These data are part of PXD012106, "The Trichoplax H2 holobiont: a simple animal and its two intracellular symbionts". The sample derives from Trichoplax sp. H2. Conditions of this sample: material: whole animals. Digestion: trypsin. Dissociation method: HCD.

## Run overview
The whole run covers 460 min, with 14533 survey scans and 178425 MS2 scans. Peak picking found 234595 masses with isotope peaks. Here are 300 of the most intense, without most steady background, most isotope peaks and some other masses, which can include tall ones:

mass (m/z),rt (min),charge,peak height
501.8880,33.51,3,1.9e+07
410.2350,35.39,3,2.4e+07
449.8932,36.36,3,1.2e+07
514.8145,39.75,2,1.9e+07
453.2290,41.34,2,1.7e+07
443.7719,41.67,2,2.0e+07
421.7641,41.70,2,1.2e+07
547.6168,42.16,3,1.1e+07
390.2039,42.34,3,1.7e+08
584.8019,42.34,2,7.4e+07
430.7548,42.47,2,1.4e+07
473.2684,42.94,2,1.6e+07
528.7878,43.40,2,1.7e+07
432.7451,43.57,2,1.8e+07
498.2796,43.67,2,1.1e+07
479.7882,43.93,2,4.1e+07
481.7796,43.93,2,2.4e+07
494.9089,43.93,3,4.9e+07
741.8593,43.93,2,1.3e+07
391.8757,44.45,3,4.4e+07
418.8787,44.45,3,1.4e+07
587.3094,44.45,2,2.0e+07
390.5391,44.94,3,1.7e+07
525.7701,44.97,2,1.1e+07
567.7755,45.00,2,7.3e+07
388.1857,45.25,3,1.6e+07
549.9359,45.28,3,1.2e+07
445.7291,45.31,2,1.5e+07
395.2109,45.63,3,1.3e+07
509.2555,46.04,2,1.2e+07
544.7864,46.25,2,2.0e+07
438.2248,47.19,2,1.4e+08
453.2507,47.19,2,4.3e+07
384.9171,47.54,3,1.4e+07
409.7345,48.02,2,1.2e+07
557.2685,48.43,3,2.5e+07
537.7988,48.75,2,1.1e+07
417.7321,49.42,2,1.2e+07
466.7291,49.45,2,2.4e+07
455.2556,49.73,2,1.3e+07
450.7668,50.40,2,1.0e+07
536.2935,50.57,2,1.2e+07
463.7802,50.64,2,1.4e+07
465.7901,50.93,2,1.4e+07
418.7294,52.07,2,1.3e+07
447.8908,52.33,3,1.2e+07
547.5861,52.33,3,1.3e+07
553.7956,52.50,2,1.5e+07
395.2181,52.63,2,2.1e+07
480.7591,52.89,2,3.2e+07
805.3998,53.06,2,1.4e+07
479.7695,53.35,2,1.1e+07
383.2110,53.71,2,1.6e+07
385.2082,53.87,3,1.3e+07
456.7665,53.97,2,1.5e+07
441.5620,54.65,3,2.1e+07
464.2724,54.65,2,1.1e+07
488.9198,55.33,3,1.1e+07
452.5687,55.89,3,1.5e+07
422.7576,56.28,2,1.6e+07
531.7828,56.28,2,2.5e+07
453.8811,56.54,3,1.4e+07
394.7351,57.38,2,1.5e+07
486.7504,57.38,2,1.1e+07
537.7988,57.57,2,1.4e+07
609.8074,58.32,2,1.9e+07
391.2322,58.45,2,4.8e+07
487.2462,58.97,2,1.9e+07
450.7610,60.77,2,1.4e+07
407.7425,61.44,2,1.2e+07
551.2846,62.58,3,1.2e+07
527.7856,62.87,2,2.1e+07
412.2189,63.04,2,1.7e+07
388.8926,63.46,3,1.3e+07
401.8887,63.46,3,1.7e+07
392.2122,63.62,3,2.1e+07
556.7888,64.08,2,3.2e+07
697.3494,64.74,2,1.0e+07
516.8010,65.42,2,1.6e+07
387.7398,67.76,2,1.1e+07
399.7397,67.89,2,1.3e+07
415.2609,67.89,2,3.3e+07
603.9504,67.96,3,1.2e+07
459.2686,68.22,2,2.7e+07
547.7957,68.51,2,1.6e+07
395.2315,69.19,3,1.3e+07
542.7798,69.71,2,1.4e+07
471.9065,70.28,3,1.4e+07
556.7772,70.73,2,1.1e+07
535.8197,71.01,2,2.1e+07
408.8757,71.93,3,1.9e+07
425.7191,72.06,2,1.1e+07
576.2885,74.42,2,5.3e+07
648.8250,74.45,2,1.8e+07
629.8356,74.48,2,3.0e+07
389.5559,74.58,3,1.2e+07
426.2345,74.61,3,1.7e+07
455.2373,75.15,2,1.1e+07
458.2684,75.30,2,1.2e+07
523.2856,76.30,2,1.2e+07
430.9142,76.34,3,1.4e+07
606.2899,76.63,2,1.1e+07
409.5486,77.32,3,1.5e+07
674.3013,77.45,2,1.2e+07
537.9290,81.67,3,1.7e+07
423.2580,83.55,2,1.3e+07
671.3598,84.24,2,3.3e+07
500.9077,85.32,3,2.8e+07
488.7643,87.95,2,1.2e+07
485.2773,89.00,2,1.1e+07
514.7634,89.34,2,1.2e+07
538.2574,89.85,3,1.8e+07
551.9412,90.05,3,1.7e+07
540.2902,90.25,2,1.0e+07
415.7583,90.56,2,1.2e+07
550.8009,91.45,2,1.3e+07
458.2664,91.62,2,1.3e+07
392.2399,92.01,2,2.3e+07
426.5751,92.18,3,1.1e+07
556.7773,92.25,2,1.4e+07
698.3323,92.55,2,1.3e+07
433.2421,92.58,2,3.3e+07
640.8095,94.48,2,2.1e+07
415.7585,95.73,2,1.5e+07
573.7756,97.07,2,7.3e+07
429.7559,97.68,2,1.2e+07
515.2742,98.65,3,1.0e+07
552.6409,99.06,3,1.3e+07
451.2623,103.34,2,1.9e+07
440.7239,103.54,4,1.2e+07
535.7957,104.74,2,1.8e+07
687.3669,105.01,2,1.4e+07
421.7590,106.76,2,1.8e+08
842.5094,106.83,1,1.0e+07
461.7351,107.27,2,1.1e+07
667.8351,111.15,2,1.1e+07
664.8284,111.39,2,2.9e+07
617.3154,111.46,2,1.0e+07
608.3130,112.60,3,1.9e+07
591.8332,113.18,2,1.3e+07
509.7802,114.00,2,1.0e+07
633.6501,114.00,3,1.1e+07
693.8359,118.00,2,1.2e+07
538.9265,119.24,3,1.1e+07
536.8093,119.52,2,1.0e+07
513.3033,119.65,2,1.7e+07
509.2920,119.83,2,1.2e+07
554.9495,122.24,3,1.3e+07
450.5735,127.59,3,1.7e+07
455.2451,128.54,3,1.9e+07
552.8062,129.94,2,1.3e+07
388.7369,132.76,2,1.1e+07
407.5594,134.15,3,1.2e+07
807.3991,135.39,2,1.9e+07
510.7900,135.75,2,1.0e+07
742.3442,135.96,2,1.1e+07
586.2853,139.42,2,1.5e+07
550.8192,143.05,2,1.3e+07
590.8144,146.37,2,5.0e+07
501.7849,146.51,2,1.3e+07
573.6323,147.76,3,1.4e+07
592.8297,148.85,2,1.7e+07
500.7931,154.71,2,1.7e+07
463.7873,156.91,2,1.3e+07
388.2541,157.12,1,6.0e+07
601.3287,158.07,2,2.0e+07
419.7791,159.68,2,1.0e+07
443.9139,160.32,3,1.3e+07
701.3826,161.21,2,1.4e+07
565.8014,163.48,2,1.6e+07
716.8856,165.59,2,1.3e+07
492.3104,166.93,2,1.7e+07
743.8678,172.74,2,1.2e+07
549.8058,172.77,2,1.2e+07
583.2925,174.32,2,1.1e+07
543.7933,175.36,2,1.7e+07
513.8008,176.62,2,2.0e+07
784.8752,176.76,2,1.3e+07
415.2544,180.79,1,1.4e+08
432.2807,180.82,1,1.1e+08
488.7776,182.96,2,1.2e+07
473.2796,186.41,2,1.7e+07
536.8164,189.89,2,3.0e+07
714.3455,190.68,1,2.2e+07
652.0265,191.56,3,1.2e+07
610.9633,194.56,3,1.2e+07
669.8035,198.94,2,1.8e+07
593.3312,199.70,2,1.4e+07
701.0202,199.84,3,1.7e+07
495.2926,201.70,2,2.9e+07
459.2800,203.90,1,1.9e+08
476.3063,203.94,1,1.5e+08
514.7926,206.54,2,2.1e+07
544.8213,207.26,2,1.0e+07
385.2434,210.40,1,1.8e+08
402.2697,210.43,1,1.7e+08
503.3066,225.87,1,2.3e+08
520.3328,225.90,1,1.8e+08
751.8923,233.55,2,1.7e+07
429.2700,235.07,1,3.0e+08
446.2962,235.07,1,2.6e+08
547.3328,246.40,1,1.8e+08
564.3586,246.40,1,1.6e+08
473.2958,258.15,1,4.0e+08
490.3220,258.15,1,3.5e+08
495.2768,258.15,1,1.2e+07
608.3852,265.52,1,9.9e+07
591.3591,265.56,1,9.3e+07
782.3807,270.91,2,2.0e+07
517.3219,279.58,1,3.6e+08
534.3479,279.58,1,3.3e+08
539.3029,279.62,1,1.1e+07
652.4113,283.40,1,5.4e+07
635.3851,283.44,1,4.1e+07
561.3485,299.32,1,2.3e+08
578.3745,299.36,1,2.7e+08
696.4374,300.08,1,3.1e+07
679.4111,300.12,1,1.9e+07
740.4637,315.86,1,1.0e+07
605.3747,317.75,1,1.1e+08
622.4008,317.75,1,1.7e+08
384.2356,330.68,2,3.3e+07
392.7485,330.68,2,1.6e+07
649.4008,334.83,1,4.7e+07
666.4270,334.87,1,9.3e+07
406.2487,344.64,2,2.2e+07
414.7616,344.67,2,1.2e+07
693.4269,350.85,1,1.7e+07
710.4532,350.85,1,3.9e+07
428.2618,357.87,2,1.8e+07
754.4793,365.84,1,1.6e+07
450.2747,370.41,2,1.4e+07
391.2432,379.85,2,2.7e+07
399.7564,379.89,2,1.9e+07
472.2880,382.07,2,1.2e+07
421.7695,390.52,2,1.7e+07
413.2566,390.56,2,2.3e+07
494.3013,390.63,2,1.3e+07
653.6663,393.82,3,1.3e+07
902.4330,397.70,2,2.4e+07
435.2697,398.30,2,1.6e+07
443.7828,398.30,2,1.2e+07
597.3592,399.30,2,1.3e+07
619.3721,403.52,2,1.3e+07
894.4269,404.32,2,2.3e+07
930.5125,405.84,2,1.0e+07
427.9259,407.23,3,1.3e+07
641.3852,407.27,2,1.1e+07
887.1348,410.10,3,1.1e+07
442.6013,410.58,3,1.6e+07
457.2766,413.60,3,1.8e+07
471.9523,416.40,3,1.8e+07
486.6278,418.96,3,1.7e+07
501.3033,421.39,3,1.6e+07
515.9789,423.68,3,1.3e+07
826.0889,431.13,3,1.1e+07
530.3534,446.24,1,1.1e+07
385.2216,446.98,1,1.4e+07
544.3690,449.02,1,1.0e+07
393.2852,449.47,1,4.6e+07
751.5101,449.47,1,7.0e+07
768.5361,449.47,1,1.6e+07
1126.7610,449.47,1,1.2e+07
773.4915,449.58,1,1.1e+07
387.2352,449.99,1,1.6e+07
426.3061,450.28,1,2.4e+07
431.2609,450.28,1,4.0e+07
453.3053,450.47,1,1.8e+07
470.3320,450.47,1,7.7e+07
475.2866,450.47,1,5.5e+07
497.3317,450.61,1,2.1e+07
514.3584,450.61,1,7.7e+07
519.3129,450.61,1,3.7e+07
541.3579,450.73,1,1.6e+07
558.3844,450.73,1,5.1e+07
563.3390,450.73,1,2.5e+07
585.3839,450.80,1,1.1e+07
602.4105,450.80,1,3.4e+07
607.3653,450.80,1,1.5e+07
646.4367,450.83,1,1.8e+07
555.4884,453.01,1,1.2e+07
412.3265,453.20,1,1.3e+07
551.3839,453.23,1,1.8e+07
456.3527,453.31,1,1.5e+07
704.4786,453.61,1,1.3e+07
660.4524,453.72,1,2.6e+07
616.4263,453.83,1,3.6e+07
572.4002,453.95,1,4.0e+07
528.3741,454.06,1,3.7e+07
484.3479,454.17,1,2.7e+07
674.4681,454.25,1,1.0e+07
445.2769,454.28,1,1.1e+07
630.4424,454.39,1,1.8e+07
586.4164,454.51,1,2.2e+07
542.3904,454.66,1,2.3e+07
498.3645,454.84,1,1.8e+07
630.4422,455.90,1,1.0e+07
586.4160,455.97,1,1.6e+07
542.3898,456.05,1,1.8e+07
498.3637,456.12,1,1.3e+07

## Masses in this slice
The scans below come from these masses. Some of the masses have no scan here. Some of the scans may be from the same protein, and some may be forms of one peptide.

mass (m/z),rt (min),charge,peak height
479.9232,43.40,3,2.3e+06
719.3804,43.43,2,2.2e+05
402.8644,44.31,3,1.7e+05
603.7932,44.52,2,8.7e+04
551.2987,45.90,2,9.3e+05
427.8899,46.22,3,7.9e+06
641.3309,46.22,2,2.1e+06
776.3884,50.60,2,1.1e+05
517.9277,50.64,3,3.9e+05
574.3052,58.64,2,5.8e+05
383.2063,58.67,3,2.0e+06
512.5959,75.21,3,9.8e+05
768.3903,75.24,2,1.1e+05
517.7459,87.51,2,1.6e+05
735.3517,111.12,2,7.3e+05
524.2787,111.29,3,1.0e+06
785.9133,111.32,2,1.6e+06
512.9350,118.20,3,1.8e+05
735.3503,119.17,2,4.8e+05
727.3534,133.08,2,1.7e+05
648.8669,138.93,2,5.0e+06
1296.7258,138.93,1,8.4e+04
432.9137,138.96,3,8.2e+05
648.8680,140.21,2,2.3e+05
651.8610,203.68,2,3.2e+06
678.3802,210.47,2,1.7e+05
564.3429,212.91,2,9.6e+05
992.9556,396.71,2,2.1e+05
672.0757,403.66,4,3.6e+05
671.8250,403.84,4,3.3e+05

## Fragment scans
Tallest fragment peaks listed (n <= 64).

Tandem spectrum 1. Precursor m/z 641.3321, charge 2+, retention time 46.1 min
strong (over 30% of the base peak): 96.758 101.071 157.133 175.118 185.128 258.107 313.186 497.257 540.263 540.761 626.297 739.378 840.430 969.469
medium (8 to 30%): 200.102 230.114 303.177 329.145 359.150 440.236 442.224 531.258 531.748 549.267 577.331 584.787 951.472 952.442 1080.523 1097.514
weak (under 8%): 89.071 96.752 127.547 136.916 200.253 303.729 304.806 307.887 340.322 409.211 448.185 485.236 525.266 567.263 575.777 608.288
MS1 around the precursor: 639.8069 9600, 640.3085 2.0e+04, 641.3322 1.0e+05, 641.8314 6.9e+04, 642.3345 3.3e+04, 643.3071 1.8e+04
Peak identities: {"101.071": "Imm-Q", "157.133": "a(2)", "175.118": "y(1)", "185.128": "b(2)", "200.102": "int AQ", "230.114": "int QE-CO", "258.107": "int QE", "303.177": "y(2)", "313.186": "b(3)", "329.145": "int AQE", "440.236": "y(3)", "442.224": "b(4)", "485.236": "y(8)++", "497.257": "y(4)", "525.266": "b(5)-H2O", "540.263": "y(9)-H2O++", "540.761": "y(9)-NH3++", "549.267": "y(9)++", "575.777": "y(10)-H2O++", "584.787": "y(10)++", "608.288": "y(5)-H2O", "626.297": "y(5)", "739.378": "y(6)", "840.430": "y(7)", "952.442": "y(8)-NH3", "969.469": "y(8)", "1097.514": "y(9)"}
Proposed sequence: IAQETLEGHQR
Confidence: firm
Source protein: Band 7 domain-containing protein (TRIADDRAFT_21614, B3RP39, Trichoplax adhaerens)

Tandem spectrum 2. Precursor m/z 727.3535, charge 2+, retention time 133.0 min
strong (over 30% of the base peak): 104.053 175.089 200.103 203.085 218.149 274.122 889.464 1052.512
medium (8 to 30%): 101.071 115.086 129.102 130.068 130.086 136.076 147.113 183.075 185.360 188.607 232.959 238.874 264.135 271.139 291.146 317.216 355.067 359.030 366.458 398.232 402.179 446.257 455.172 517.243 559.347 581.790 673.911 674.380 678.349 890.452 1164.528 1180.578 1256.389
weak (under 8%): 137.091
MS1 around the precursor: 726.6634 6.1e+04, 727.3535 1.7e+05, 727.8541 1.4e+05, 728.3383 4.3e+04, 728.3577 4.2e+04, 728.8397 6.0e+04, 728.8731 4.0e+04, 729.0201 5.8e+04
Peak identities: {"101.071": "Imm-Q", "104.053": "Imm-M", "129.102": "y(1)-H2O", "130.086": "y(1)-NH3", "136.076": "Imm-Y", "147.113": "y(1)", "175.089": "a(2)", "200.103": "int AQ", "203.085": "b(2)", "218.149": "y(2)", "271.139": "int AAQ", "274.122": "b(3)", "317.216": "y(3)", "402.179": "b(4)", "446.257": "y(4)", "559.347": "y(5)", "581.790": "y(10)-H2O++", "674.380": "y(6)", "889.464": "y(8)", "1052.512": "y(9)", "1180.578": "y(10)"}
Proposed sequence: MAAQYTNDIEVAK
Confidence: firm
Source protein: Band 7 domain-containing protein (TRIADDRAFT_21614, B3RP39, Trichoplax adhaerens)

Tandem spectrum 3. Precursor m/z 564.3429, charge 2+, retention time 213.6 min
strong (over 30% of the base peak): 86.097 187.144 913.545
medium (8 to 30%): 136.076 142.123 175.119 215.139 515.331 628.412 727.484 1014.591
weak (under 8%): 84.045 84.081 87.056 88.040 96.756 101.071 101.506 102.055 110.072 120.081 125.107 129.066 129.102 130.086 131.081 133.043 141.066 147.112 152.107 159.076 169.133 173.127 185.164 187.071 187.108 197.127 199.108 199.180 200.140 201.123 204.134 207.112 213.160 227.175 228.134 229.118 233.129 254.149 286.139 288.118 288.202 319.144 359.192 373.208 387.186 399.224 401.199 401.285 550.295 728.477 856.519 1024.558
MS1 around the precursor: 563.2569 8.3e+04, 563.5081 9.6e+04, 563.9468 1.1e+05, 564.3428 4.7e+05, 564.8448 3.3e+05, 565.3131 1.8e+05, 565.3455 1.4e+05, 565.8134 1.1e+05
Peak identities: {"84.045": "Imm-E-H2O", "86.097": "Imm-L/I", "87.056": "Imm-N", "102.055": "Imm-E", "131.081": "int TG-CO", "141.066": "int TG-H2O", "159.076": "int TG", "175.119": "y(1)", "185.164": "int VL-CO", "187.071": "int GE", "187.144": "a(2)", "197.127": "b(2)-H2O", "199.180": "int II-CO", "200.140": "int LN-CO", "201.123": "int EV-CO", "213.160": "int VL", "215.139": "b(2)", "227.175": "int II", "228.134": "int LN", "229.118": "int EV", "254.149": "b(3)-H2O", "286.139": "int GEV", "288.118": "int TGE", "288.202": "y(2)", "373.208": "a(4)", "387.186": "int TGEV", "399.224": "int GEVL", "401.199": "b(4)", "401.285": "y(3)", "515.331": "y(4)", "628.412": "y(5)", "727.484": "y(6)", "856.519": "y(7)", "913.545": "y(8)", "1014.591": "y(9)"}
Proposed sequence: ITGEVLNIIR
Confidence: firm
Source protein: Band 7 domain-containing protein (TRIADDRAFT_21614, B3RP39, Trichoplax adhaerens)

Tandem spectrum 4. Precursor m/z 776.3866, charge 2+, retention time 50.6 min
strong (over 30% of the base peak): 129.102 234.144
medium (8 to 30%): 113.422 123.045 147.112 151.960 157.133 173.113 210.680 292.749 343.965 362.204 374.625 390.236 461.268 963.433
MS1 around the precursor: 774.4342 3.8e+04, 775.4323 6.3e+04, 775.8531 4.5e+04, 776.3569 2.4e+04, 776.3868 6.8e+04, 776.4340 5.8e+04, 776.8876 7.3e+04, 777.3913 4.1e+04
Peak identities: {"129.102": "y(1)-H2O", "147.112": "y(1)", "234.144": "y(2)", "362.204": "y(4)", "461.268": "y(5)", "963.433": "y(11)"}
Proposed sequence: KITM(+15.99)VSGGDGEVGASK
Confidence: good
Source protein: Band 7 domain-containing protein (TRIADDRAFT_21614, B3RP39, Trichoplax adhaerens)

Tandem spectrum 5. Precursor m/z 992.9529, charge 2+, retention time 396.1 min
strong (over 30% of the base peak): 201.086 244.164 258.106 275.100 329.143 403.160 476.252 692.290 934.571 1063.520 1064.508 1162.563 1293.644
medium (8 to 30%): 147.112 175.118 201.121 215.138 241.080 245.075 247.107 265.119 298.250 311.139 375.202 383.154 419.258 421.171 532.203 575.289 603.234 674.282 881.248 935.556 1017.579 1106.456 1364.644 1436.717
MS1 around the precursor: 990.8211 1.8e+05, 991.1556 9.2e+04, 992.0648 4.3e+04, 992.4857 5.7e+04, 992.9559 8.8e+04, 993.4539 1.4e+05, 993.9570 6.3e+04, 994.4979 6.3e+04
Peak identities: {"147.112": "y(1)", "201.086": "int EA", "244.164": "y(2)", "258.106": "int QE", "265.119": "a(2)", "275.100": "b(2)-H2O", "329.143": "int QEA", "375.202": "y(3)", "403.160": "b(3)-H2O", "421.171": "b(3)", "476.252": "y(4)", "532.203": "b(4)-H2O", "603.234": "b(5)-H2O", "674.282": "b(6)-H2O", "692.290": "b(6)", "1063.520": "y(9)", "1162.563": "y(10)", "1293.644": "y(11)", "1364.644": "y(12)"}
Proposed sequence: EYQEAAMVDMVLETMPK
Confidence: firm
Source protein: Band 7 domain-containing protein (TRIADDRAFT_21614, B3RP39, Trichoplax adhaerens)

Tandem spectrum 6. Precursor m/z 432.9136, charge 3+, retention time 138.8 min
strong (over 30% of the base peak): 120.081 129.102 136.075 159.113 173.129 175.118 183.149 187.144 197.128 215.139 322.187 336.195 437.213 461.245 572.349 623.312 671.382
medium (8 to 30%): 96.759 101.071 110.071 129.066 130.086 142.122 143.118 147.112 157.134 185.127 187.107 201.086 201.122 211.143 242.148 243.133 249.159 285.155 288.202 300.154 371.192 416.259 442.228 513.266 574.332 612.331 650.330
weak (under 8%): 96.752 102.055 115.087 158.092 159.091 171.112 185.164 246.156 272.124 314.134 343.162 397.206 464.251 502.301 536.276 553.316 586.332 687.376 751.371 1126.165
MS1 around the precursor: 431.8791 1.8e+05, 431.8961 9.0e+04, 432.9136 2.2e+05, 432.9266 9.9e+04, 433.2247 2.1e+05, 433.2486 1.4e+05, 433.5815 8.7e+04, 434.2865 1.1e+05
Peak identities: {"101.071": "Imm-Q", "102.055": "Imm-E", "157.134": "a(2)", "158.092": "y(1)-NH3", "175.118": "y(1)", "185.127": "b(2)", "246.156": "y(2)", "336.195": "y(6)++", "461.245": "y(4)", "574.332": "y(5)", "671.382": "y(6)"}
Proposed sequence: IAAEVAAPISQAR
Confidence: firm
Source protein: Band 7 domain-containing protein (TRIADDRAFT_21614, B3RP39, Trichoplax adhaerens)

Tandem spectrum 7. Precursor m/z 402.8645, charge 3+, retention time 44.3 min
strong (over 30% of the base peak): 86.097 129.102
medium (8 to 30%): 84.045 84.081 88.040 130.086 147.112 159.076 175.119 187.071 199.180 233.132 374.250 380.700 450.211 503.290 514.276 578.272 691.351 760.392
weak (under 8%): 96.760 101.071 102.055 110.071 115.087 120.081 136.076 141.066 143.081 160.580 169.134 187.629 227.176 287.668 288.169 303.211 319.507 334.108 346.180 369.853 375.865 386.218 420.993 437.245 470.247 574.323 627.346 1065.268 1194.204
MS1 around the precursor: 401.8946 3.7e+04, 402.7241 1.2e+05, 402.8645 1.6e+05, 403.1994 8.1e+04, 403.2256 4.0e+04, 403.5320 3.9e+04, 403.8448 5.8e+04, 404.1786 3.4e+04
Peak identities: {"84.045": "Imm-E-H2O", "84.081": "Imm-K-NH3", "86.097": "Imm-L/I", "88.040": "a(1)", "102.055": "Imm-E", "159.076": "a(2)", "175.119": "y(1)", "187.071": "b(2)", "187.629": "y(3)++", "287.668": "y(5)++", "303.211": "y(2)", "334.108": "b(3)", "374.250": "y(3)", "380.700": "y(7)++", "437.245": "y(8)++", "503.290": "y(4)", "574.323": "y(5)", "760.392": "y(7)"}
Proposed sequence: DAM(+15.99)IGEAEAKR
Confidence: firm
Source protein: Band 7 domain-containing protein (TRIADDRAFT_21614, B3RP39, Trichoplax adhaerens)

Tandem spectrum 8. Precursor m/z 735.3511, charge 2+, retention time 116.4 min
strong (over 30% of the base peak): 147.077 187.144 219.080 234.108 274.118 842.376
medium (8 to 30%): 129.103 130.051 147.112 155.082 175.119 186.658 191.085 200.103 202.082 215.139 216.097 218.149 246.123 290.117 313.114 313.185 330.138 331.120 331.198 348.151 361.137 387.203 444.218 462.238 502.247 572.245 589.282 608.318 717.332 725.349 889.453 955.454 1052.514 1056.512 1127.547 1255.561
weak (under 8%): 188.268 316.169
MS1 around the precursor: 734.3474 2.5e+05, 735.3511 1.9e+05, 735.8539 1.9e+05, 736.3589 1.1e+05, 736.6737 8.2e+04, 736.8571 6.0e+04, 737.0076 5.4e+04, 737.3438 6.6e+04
Compared with scan 2, the neutral mass is about 16.00 Da heavier. Recurring here: scan 2's y(1), y(2), y(8) and y(9). Moved by the same mass: scan 2's b(2) to 219.080, b(3) to 290.117.
Peak identities: {"129.103": "y(1)-H2O", "147.112": "y(1)", "155.082": "b(2)-CH4SO", "191.085": "a(2)", "218.149": "y(2)", "219.080": "b(2)", "290.117": "b(3)", "889.453": "y(8)", "1052.514": "y(9)"}
Proposed sequence: M(+15.99)AAQYTNDIEVAK
Confidence: firm
Source protein: Band 7 domain-containing protein (TRIADDRAFT_21614, B3RP39, Trichoplax adhaerens)

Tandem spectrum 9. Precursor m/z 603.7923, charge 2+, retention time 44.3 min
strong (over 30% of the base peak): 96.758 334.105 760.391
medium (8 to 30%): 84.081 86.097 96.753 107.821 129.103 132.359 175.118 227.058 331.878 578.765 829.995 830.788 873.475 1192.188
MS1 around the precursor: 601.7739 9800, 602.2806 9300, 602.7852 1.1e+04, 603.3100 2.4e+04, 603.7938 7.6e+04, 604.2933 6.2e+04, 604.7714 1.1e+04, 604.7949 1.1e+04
Same neutral mass as scan 7, in a different charge state and at about the same time. The peaks in common include scan 7's b(3), y(1) and y(7).
Peak identities: {"84.081": "Imm-K-NH3", "86.097": "Imm-L/I", "175.118": "y(1)", "334.105": "b(3)", "760.391": "y(7)", "873.475": "y(8)"}
Proposed sequence: DAM(+15.99)IGEAEAKR
Confidence: good
Source protein: Band 7 domain-containing protein (TRIADDRAFT_21614, B3RP39, Trichoplax adhaerens)

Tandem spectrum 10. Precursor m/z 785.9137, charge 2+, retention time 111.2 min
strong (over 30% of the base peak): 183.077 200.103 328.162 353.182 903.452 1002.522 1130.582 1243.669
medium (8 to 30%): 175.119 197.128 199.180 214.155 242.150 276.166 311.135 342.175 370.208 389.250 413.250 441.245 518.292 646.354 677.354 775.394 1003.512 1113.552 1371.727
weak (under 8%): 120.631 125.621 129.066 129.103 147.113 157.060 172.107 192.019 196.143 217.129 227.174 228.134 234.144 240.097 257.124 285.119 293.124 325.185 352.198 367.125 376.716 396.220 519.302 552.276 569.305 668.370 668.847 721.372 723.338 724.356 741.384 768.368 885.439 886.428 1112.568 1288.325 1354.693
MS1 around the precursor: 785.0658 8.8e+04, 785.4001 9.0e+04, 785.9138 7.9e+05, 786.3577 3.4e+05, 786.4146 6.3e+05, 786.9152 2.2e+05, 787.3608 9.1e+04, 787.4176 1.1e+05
Peak identities: {"172.107": "a(2)", "175.119": "y(1)", "183.077": "b(2)-NH3", "200.103": "b(2)", "214.155": "int QI-CO", "228.134": "int QV", "242.150": "int QI", "257.124": "int QQ", "276.166": "y(2)", "311.135": "b(3)-NH3", "328.162": "b(3)", "370.208": "int QQI", "389.250": "y(3)", "413.250": "a(4)", "441.245": "b(4)", "518.292": "y(4)", "552.276": "b(5)-NH3", "569.305": "b(5)", "646.354": "y(5)", "668.370": "b(6)", "677.354": "y(11)-H2O++", "741.384": "y(12)-H2O++", "775.394": "y(6)", "885.439": "y(7)-H2O", "886.428": "y(7)-NH3", "903.452": "y(7)", "1002.522": "y(8)", "1112.568": "y(9)-H2O", "1113.552": "y(9)-NH3", "1130.582": "y(9)", "1243.669": "y(10)", "1354.693": "y(11)-NH3", "1371.727": "y(11)"}
Proposed sequence: AQQIQVQEQEITR
Confidence: firm
Source protein: Band 7 domain-containing protein (TRIADDRAFT_21614, B3RP39, Trichoplax adhaerens)

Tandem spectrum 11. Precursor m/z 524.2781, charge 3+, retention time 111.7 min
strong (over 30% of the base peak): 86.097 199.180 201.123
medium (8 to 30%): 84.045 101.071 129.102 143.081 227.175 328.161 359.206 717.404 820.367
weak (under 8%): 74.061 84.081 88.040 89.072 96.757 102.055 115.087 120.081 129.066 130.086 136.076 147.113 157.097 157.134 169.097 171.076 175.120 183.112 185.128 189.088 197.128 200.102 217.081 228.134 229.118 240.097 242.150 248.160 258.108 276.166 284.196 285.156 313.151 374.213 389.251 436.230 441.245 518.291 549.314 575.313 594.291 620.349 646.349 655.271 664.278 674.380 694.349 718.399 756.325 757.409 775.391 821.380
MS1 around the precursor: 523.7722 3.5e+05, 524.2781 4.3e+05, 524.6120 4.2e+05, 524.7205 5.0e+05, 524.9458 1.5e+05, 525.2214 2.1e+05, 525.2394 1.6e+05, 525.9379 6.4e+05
Same neutral mass as scan 10, in a different charge state. Shared peaks include scan 10's b(3), b(4), y(1), y(2), y(3), y(4), y(5) and y(6).
Peak identities: {"74.061": "Imm-T", "84.045": "Imm-E-H2O", "86.097": "Imm-L/I", "101.071": "Imm-Q", "102.055": "Imm-E", "175.120": "y(1)", "200.102": "b(2)", "276.166": "y(2)", "328.161": "b(3)", "389.251": "y(3)", "441.245": "b(4)", "518.291": "y(4)", "646.349": "y(5)", "775.391": "y(6)"}
Proposed sequence: AQQIQVQEQEITR
Confidence: firm
Source protein: Band 7 domain-containing protein (TRIADDRAFT_21614, B3RP39, Trichoplax adhaerens)

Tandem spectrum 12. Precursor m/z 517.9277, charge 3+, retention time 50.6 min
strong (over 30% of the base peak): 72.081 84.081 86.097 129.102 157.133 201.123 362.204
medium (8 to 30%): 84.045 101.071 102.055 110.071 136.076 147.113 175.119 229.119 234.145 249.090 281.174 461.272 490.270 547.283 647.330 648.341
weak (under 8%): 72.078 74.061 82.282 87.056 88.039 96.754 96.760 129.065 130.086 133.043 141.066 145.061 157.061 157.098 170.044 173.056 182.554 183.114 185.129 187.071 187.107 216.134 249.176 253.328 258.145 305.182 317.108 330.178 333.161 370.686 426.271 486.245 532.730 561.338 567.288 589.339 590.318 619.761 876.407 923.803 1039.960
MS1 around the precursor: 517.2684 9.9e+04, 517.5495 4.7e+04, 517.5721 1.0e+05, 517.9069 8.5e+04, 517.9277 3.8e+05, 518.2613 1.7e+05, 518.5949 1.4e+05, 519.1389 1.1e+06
Same neutral mass as scan 4, at another charge and at about the same time. The peaks in common include that scan's y(1), y(2), y(4) and y(5).
Peak identities: {"72.081": "Imm-V", "74.061": "y(1)++", "84.045": "Imm-E-H2O", "84.081": "Imm-K-NH3", "86.097": "Imm-L/I", "88.039": "Imm-D", "101.071": "int GA-CO", "102.055": "Imm-E", "129.065": "int GA", "129.102": "y(1)-H2O", "130.086": "y(1)-NH3", "145.061": "int SG", "147.113": "y(1)", "157.098": "int VG", "173.056": "int GD", "187.071": "int GE", "187.107": "int VS", "201.123": "int EV-CO", "216.134": "y(2)-H2O", "229.119": "int EV", "234.145": "y(2)", "249.090": "int TM(+15.99)", "305.182": "y(3)", "317.108": "int SGGD", "330.178": "b(6)-NH3++", "362.204": "y(4)", "426.271": "b(4)-CH4SO", "461.272": "y(5)", "490.270": "b(4)", "589.339": "b(5)", "590.318": "y(6)", "647.330": "y(7)", "876.407": "y(10)"}
Proposed sequence: KITM(+15.99)VSGGDGEVGASK
Confidence: firm
Source protein: Band 7 domain-containing protein (TRIADDRAFT_21614, B3RP39, Trichoplax adhaerens)

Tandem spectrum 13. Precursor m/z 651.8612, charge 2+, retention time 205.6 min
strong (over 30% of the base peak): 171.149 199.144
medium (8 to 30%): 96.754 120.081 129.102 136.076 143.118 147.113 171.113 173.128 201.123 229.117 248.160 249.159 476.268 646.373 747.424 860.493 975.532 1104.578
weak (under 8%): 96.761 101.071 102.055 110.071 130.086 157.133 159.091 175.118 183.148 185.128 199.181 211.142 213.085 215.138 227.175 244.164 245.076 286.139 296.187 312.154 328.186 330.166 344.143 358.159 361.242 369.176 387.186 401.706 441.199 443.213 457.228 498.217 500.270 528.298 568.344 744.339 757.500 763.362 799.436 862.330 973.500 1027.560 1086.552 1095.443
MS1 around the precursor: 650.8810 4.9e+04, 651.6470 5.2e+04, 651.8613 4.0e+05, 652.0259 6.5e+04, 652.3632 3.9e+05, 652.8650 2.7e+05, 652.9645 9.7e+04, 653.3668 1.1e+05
Peak identities: {"102.055": "Imm-E", "129.102": "y(1)-H2O", "130.086": "y(1)-NH3", "143.118": "int GI-CO", "147.113": "y(1)", "171.113": "int GI", "171.149": "a(2)", "199.144": "b(2)", "201.123": "int VE-CO", "215.138": "int LT", "229.117": "int VE", "245.076": "int ED", "248.160": "y(2)", "286.139": "int GID", "312.154": "int DLT-H2O", "328.186": "b(3)", "330.166": "int DLT", "344.143": "int VED", "358.159": "int EDL", "361.242": "y(3)", "387.186": "int DLTG", "443.213": "b(4)", "457.228": "int VEDL", "476.268": "y(4)", "646.373": "y(6)", "747.424": "y(7)", "860.493": "y(8)", "975.532": "y(9)", "1086.552": "y(10)-H2O", "1104.578": "y(10)"}
Proposed sequence: VVEDLTGIDITK
Confidence: firm
Source protein: Band 7 domain-containing protein (TRIADDRAFT_21614, B3RP39, Trichoplax adhaerens)

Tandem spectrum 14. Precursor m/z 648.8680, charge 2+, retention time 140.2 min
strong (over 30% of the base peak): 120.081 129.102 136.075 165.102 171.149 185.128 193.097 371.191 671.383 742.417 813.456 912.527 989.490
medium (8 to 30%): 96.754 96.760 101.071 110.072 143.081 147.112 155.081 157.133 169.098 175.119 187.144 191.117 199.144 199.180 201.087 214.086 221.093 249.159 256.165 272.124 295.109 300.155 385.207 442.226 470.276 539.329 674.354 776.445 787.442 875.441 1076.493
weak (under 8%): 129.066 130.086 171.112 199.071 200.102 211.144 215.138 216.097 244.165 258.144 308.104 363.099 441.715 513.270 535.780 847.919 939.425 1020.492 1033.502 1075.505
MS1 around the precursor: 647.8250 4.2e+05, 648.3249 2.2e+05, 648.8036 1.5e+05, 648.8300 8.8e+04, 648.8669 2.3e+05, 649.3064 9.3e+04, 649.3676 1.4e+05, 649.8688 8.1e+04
Same neutral mass as scan 6, at another charge. Recurring here: that scan's b(2), y(1) and y(6).
Peak identities: {"101.071": "Imm-Q", "157.133": "a(2)", "175.119": "y(1)", "185.128": "b(2)", "256.165": "b(3)", "272.124": "int AAE", "300.155": "int AEV", "371.191": "int AAEV", "385.207": "b(4)", "671.383": "y(6)", "742.417": "y(7)", "813.456": "y(8)", "912.527": "y(9)"}
Proposed sequence: IAAEVAAPISQAR
Confidence: firm
Source protein: Band 7 domain-containing protein (TRIADDRAFT_21614, B3RP39, Trichoplax adhaerens)

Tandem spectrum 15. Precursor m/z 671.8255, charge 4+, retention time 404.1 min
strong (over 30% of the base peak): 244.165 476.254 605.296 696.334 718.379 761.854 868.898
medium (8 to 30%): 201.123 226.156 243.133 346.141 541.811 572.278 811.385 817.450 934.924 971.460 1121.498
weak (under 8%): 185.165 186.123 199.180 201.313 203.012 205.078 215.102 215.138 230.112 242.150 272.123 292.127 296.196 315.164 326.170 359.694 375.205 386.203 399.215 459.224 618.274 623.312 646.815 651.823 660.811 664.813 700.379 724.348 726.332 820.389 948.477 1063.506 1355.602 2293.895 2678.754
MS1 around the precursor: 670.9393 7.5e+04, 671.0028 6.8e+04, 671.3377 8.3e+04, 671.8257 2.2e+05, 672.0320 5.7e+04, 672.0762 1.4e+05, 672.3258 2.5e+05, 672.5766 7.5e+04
Against scan 5, the neutral mass is about 699.38 Da heavier. Recurring here: scan 5's y(2), y(3), y(4) and y(9).
Peak identities: {"215.102": "int VD", "215.138": "int LE-CO", "226.156": "y(2)-H2O", "243.133": "int LE", "244.165": "y(2)", "272.123": "int EAA", "292.127": "int YQ", "315.164": "b(3)", "346.141": "int MVD", "359.694": "y(6)++", "375.205": "y(3)", "386.203": "b(4)", "459.224": "y(4)-NH3", "476.254": "y(4)", "572.278": "b(5)", "605.296": "y(5)", "660.811": "b(11)++", "696.334": "b(12)++", "700.379": "b(6)", "718.379": "y(6)", "761.854": "b(13)++", "811.385": "b(14)++", "817.450": "y(7)", "868.898": "b(15)++", "948.477": "y(8)", "1063.506": "y(9)"}
Proposed sequence: KADAWKEYQEAAMVDMVLETMPK
Confidence: firm
Source protein: Band 7 domain-containing protein (TRIADDRAFT_21614, B3RP39, Trichoplax adhaerens)

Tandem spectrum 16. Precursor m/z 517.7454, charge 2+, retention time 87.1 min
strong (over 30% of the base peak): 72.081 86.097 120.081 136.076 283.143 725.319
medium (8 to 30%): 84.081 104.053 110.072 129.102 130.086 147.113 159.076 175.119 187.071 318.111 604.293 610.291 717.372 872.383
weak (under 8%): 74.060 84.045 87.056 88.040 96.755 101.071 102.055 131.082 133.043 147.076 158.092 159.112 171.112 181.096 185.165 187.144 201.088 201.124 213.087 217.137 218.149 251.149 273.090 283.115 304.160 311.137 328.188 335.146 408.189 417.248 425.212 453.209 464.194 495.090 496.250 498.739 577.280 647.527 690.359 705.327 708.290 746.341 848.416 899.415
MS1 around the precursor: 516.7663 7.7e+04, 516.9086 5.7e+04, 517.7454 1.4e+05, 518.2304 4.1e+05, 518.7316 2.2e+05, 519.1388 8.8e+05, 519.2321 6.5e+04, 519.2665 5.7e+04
Peak identities: {"84.045": "Imm-E-H2O", "84.081": "Imm-K-NH3", "86.097": "Imm-L/I", "88.040": "a(1)", "102.055": "Imm-E", "104.053": "Imm-M", "129.102": "y(1)-H2O", "130.086": "y(1)-NH3", "147.113": "y(1)", "159.076": "a(2)", "187.071": "b(2)", "201.124": "y(2)-NH3", "218.149": "y(2)", "318.111": "b(3)", "604.293": "y(6)", "717.372": "y(7)", "848.416": "y(8)"}
Proposed sequence: DAMIGEAEAK
Confidence: firm
Source protein: Band 7 domain-containing protein (TRIADDRAFT_21614, B3RP39, Trichoplax adhaerens)
Likely co-fragmented peptide: YFDNASYR (2+), giving y(1) 175.119, b(2) 311.137, y(3) 425.212, y(4) 496.250, y(5) 610.291, y(6) 725.319, y(7) 872.383

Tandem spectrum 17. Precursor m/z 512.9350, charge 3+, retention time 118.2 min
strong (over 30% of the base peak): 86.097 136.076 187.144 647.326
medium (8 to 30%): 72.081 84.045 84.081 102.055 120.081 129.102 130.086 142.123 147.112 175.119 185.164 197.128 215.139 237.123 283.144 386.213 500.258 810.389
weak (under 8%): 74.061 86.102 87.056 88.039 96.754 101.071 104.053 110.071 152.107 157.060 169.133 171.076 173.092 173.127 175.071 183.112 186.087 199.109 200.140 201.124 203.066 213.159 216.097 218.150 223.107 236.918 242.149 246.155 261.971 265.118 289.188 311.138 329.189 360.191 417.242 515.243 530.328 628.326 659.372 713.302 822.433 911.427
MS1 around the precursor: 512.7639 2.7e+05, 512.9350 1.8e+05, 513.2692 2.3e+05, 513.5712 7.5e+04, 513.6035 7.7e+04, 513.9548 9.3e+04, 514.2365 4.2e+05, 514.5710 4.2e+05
Peak identities: {"74.061": "y(1)++", "84.045": "Imm-E-H2O", "84.081": "Imm-K-NH3", "86.097": "Imm-L/I", "88.039": "Imm-D", "101.071": "Imm-Q", "102.055": "Imm-E", "129.102": "y(1)-H2O", "130.086": "y(1)-NH3", "136.076": "Imm-Y", "147.112": "y(1)", "183.112": "b(2)-NH3", "200.140": "b(2)", "201.124": "y(2)-NH3", "218.150": "y(2)", "289.188": "y(3)", "417.242": "y(4)", "515.243": "b(5)", "530.328": "y(5)", "628.326": "b(6)", "659.372": "y(6)", "822.433": "y(7)"}
Proposed sequence: KAEADLSYELQAAK
Confidence: firm
Source protein: Band 7 domain-containing protein (TRIADDRAFT_21614, B3RP39, Trichoplax adhaerens)
Likely co-fragmented peptide: LTYFNGPGR (2+), giving y(1) 175.119, b(2) 215.139, y(4) 386.213, y(5) 500.258, y(6) 647.326, y(7) 810.389

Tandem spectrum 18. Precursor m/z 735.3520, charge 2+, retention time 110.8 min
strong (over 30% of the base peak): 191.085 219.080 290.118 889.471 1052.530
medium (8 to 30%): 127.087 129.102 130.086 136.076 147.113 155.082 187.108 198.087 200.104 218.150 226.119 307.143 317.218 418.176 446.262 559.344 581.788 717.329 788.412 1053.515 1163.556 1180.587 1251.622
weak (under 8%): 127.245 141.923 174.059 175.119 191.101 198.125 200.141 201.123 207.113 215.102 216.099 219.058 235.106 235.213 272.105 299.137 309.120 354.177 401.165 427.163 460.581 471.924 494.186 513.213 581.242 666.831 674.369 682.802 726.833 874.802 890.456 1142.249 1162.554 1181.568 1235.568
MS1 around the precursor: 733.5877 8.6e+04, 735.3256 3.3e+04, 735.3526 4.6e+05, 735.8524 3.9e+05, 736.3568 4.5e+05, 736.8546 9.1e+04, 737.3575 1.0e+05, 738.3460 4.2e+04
The same precursor as scan 8, but 6 min earlier. Recurring here: that scan's b(2), b(3), y(1), y(2), y(8) and y(9).
Peak identities: {"129.102": "y(1)-H2O", "130.086": "y(1)-NH3", "136.076": "Imm-Y", "147.113": "y(1)", "155.082": "b(2)-CH4SO", "191.085": "a(2)", "198.087": "int TN-H2O", "200.104": "int AQ", "200.141": "y(2)-H2O", "201.123": "y(2)-NH3", "216.099": "int TN", "218.150": "y(2)", "219.080": "b(2)", "226.119": "b(3)-CH4SO", "272.105": "b(3)-H2O", "290.118": "b(3)", "317.218": "y(3)", "354.177": "b(4)-CH4SO", "418.176": "b(4)", "446.262": "y(4)", "494.186": "int YTND", "559.344": "y(5)", "581.242": "b(5)", "581.788": "y(10)-H2O++", "674.369": "y(6)", "726.833": "p-NH3++", "788.412": "y(7)", "889.471": "y(8)", "1052.530": "y(9)", "1163.556": "y(10)-NH3", "1180.587": "y(10)", "1251.622": "y(11)"}
Proposed sequence: M(+15.99)AAQYTNDIEVAK
Confidence: firm
Source protein: Band 7 domain-containing protein (TRIADDRAFT_21614, B3RP39, Trichoplax adhaerens)

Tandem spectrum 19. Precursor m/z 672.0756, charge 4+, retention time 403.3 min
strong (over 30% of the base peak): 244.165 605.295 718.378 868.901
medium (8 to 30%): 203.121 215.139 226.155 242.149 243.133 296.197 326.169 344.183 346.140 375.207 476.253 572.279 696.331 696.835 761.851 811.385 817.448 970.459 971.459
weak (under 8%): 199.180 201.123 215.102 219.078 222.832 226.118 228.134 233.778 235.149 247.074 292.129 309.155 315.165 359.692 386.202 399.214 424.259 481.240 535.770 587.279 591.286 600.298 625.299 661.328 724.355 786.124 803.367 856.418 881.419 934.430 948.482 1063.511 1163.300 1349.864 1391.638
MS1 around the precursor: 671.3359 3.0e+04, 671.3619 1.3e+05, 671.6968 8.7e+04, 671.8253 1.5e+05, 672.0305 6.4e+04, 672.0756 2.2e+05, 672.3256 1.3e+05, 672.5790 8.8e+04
Peak identities: {"215.102": "int VD", "215.139": "int LE-CO", "219.078": "int DM-CO", "226.155": "y(2)-H2O", "243.133": "int LE", "244.165": "y(2)", "247.074": "int DM", "292.129": "int YQ", "315.165": "b(3)", "326.169": "int LET-H2O", "344.183": "int LET", "346.140": "int MVD", "359.692": "y(6)++", "375.207": "y(3)", "386.202": "b(4)", "476.253": "y(4)", "572.279": "b(5)", "587.279": "y(5)-H2O", "605.295": "y(5)", "625.299": "b(10)++", "696.331": "b(12)++", "696.835": "b(12)++ isotope", "718.378": "y(6)", "761.851": "b(13)++", "811.385": "b(14)++", "817.448": "y(7)", "868.901": "b(15)++", "948.482": "y(8)", "1063.511": "y(9)"}
Proposed sequence: KADAWKEYQEAAMVDMVLETMPK via the M+1 peak
Confidence: firm
Source protein: Band 7 domain-containing protein (TRIADDRAFT_21614, B3RP39, Trichoplax adhaerens)

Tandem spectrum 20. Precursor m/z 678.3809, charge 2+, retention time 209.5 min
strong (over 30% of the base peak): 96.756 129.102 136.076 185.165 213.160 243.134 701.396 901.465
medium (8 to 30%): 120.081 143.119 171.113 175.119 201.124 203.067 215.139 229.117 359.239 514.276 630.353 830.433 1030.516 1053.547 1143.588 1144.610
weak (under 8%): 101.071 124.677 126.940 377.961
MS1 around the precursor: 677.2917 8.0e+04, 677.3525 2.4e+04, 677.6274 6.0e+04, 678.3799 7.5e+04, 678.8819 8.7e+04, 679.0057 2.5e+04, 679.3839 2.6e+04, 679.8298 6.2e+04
Peak identities: {"175.119": "y(1)", "185.165": "a(2)", "213.160": "b(2)", "215.139": "int LE-CO", "243.134": "int LE", "359.239": "y(3)", "630.353": "y(6)", "701.396": "y(7)", "830.433": "y(8)", "901.465": "y(9)", "1030.516": "y(10)", "1143.588": "y(11)"}
Proposed sequence: VILEAEAAAEAIR
Confidence: firm
Source protein: Band 7 domain-containing protein (TRIADDRAFT_21614, B3RP39, Trichoplax adhaerens)

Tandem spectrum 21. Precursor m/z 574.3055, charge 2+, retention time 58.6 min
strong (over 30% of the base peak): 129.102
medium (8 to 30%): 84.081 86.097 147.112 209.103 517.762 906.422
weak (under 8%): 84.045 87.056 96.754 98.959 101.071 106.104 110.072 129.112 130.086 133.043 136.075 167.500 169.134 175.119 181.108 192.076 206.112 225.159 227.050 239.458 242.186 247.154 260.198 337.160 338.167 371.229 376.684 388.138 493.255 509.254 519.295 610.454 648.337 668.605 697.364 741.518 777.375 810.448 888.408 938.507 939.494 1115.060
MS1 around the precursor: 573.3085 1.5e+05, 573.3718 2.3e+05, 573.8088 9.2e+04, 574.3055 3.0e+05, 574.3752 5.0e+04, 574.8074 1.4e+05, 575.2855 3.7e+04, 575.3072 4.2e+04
Peak identities: {"84.045": "Imm-E-H2O", "84.081": "Imm-K-NH3", "86.097": "Imm-L/I", "101.071": "Imm-Q", "129.102": "y(1)-H2O", "130.086": "y(1)-NH3", "147.112": "y(1)", "225.159": "b(2)-NH3", "242.186": "b(2)", "260.198": "y(2)", "371.229": "b(3)", "509.254": "y(8)-NH3++", "517.762": "y(8)++", "519.295": "y(4)", "648.337": "y(5)", "777.375": "y(6)", "888.408": "b(7)", "906.422": "y(7)"}
Proposed sequence: IKEEEMQIK
Confidence: firm
Source protein: Band 7 domain-containing protein (TRIADDRAFT_21614, B3RP39, Trichoplax adhaerens)

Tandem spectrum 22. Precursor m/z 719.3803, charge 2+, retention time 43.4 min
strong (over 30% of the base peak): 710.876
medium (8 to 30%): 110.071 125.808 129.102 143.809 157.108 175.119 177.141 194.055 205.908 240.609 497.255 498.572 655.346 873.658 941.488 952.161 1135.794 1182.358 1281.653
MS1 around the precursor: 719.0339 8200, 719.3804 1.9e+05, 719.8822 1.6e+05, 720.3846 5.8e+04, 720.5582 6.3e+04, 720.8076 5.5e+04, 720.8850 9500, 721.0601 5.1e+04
Peak identities: {"110.071": "Imm-H", "157.108": "y(1)-H2O", "175.119": "y(1)", "497.255": "y(4)", "710.876": "p-NH3++", "941.488": "b(8)", "1281.653": "y(11)"}
Proposed sequence: RIAQETLEGHQR
Confidence: good
Source protein: Band 7 domain-containing protein (TRIADDRAFT_21614, B3RP39, Trichoplax adhaerens)

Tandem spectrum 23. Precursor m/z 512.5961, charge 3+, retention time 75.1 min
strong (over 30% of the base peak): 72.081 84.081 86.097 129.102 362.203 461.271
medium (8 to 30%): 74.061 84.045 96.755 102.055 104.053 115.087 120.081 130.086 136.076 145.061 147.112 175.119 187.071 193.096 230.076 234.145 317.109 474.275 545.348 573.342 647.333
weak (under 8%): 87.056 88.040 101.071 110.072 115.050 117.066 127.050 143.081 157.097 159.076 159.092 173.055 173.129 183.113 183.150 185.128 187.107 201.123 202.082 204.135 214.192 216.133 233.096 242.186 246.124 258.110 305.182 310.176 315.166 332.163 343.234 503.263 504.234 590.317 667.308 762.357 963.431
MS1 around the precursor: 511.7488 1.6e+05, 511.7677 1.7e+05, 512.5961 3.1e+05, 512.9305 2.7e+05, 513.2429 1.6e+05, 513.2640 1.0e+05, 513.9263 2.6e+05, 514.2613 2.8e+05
Relative to scan 4, the neutral mass is about 15.99 Da lighter. Recurring here: scan 4's y(1), y(2), y(4), y(5) and y(11).
Peak identities: {"72.081": "Imm-V", "74.061": "y(1)++", "84.045": "Imm-E-H2O", "84.081": "Imm-K-NH3", "86.097": "Imm-L/I", "87.056": "int GG-CO", "88.040": "Imm-D", "102.055": "Imm-E", "104.053": "Imm-M", "115.050": "int GG", "117.066": "int SG-CO", "127.050": "int SG-H2O", "129.102": "y(1)-H2O", "130.086": "y(1)-NH3", "145.061": "int SG", "147.112": "y(1)", "157.097": "int VG", "159.076": "int AS", "173.055": "int GD", "187.071": "int GE", "187.107": "int VS", "202.082": "int SGG", "214.192": "a(2)", "216.133": "y(2)-H2O", "230.076": "int GGD", "233.096": "int TM", "234.145": "y(2)", "242.186": "b(2)", "305.182": "y(3)", "315.166": "y(7)-H2O++", "317.109": "int SGGD", "332.163": "int TMV", "343.234": "b(3)", "362.203": "y(4)", "461.271": "y(5)", "474.275": "b(4)", "545.348": "a(5)", "573.342": "b(5)", "590.317": "y(6)", "647.333": "y(7)", "762.357": "y(8)", "963.431": "y(11)"}
Proposed sequence: KITMVSGGDGEVGASK
Confidence: firm
Source protein: Band 7 domain-containing protein (TRIADDRAFT_21614, B3RP39, Trichoplax adhaerens)

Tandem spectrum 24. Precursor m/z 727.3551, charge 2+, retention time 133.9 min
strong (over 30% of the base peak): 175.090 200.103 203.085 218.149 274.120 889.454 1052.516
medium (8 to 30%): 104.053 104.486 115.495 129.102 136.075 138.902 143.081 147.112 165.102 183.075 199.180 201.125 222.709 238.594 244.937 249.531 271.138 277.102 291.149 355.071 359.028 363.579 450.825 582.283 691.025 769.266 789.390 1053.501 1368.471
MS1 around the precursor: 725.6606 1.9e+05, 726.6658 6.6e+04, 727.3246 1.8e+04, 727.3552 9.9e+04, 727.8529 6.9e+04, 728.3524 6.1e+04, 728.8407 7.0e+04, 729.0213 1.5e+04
The same precursor as scan 2. The peaks in common include scan 2's b(2), b(3), y(1), y(2), y(8) and y(9).
Peak identities: {"104.053": "Imm-M", "129.102": "y(1)-H2O", "136.075": "Imm-Y", "143.081": "int AA", "147.112": "y(1)", "175.090": "a(2)", "200.103": "int AQ", "201.125": "y(2)-NH3", "203.085": "b(2)", "218.149": "y(2)", "271.138": "int AAQ", "274.120": "b(3)", "582.283": "y(10)-NH3++", "889.454": "y(8)", "1052.516": "y(9)"}
Proposed sequence: MAAQYTNDIEVAK
Confidence: firm
Source protein: Band 7 domain-containing protein (TRIADDRAFT_21614, B3RP39, Trichoplax adhaerens)

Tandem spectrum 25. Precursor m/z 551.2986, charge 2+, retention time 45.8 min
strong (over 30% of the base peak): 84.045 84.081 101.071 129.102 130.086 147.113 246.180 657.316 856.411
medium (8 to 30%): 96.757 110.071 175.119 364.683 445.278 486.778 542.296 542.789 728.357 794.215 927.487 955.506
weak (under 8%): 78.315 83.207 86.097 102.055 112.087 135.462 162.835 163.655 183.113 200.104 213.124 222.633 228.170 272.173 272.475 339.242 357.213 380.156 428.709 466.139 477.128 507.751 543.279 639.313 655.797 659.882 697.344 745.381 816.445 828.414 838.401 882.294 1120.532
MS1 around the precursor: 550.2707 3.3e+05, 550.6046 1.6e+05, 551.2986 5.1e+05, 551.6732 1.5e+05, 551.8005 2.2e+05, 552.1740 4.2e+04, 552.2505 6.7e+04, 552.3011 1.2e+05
Peak identities: {"84.045": "Imm-E-H2O", "84.081": "Imm-K-NH3", "86.097": "Imm-L/I", "101.071": "Imm-Q", "102.055": "a(1)", "112.087": "Imm-R-NH3", "129.102": "y(1)-H2O", "130.086": "y(1)-NH3", "147.113": "y(1)", "200.104": "int AQ", "228.170": "y(2)-H2O", "246.180": "y(2)", "357.213": "y(3)-NH3", "364.683": "b(6)++", "428.709": "b(7)++", "445.278": "y(4)", "486.778": "y(8)++", "542.296": "p-H2O++", "542.789": "p-NH3++", "639.313": "b(5)-H2O", "657.316": "b(5)", "728.357": "b(6)", "816.445": "y(7)", "828.414": "a(7)", "838.401": "b(7)-H2O", "856.411": "b(7)", "955.506": "y(8)-NH3"}
Proposed sequence: ERELEAQVK
Confidence: good
Source protein: Band 7 domain-containing protein (TRIADDRAFT_21614, B3RP39, Trichoplax adhaerens)

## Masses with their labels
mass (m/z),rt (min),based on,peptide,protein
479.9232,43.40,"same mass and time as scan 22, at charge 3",RIAQETLEGHQR,Band 7 domain-containing protein (B3RP39)
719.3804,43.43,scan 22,RIAQETLEGHQR,Band 7 domain-containing protein (B3RP39)
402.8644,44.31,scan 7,DAM(+15.99)IGEAEAKR,Band 7 domain-containing protein (B3RP39)
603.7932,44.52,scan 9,DAM(+15.99)IGEAEAKR,Band 7 domain-containing protein (B3RP39)
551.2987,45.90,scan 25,ERELEAQVK,Band 7 domain-containing protein (B3RP39)
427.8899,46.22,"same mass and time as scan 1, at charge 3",IAQETLEGHQR,Band 7 domain-containing protein (B3RP39)
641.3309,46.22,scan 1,IAQETLEGHQR,Band 7 domain-containing protein (B3RP39)
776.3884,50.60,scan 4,KITM(+15.99)VSGGDGEVGASK,Band 7 domain-containing protein (B3RP39)
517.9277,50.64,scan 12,KITM(+15.99)VSGGDGEVGASK,Band 7 domain-containing protein (B3RP39)
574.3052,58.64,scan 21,IKEEEMQIK,Band 7 domain-containing protein (B3RP39)
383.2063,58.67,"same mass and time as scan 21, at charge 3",IKEEEMQIK,Band 7 domain-containing protein (B3RP39)
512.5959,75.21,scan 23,KITMVSGGDGEVGASK,Band 7 domain-containing protein (B3RP39)
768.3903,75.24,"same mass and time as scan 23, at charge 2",KITMVSGGDGEVGASK,Band 7 domain-containing protein (B3RP39)
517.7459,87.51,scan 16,DAMIGEAEAK,Band 7 domain-containing protein (B3RP39)
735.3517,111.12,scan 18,M(+15.99)AAQYTNDIEVAK,Band 7 domain-containing protein (B3RP39)
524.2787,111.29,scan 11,AQQIQVQEQEITR,Band 7 domain-containing protein (B3RP39)
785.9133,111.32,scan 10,AQQIQVQEQEITR,Band 7 domain-containing protein (B3RP39)
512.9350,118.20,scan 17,KAEADLSYELQAAK,Band 7 domain-containing protein (B3RP39)
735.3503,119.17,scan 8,M(+15.99)AAQYTNDIEVAK,Band 7 domain-containing protein (B3RP39)
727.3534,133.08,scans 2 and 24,MAAQYTNDIEVAK,Band 7 domain-containing protein (B3RP39)
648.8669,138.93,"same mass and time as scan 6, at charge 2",IAAEVAAPISQAR,Band 7 domain-containing protein (B3RP39)
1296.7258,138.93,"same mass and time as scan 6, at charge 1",IAAEVAAPISQAR,Band 7 domain-containing protein (B3RP39)
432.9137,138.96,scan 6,IAAEVAAPISQAR,Band 7 domain-containing protein (B3RP39)
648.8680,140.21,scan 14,IAAEVAAPISQAR,Band 7 domain-containing protein (B3RP39)
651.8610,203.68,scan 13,VVEDLTGIDITK,Band 7 domain-containing protein (B3RP39)
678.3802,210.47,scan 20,VILEAEAAAEAIR,Band 7 domain-containing protein (B3RP39)
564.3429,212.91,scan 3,ITGEVLNIIR,Band 7 domain-containing protein (B3RP39)
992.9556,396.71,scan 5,EYQEAAMVDMVLETMPK,Band 7 domain-containing protein (B3RP39)
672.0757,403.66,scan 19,KADAWKEYQEAAMVDMVLETMPK via the M+1 peak,Band 7 domain-containing protein (B3RP39)
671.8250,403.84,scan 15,KADAWKEYQEAAMVDMVLETMPK,Band 7 domain-containing protein (B3RP39)

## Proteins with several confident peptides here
- Scans 1, 2, 3, 4, 5, 6, 7, 8, 9, 10, 11, 12, 13, 14, 15, 16, 17, 18, 19, 20, 21, 22, 23, 24 and 25: 16 peptides of Band 7 domain-containing protein (TRIADDRAFT_21614, B3RP39, Trichoplax adhaerens). These scans cover residues 100-111, 177-187, 201-213, 233-246, 251-259, 264-276, 278-286, 307-319, 343-404 and 409-420 of its 434 residues.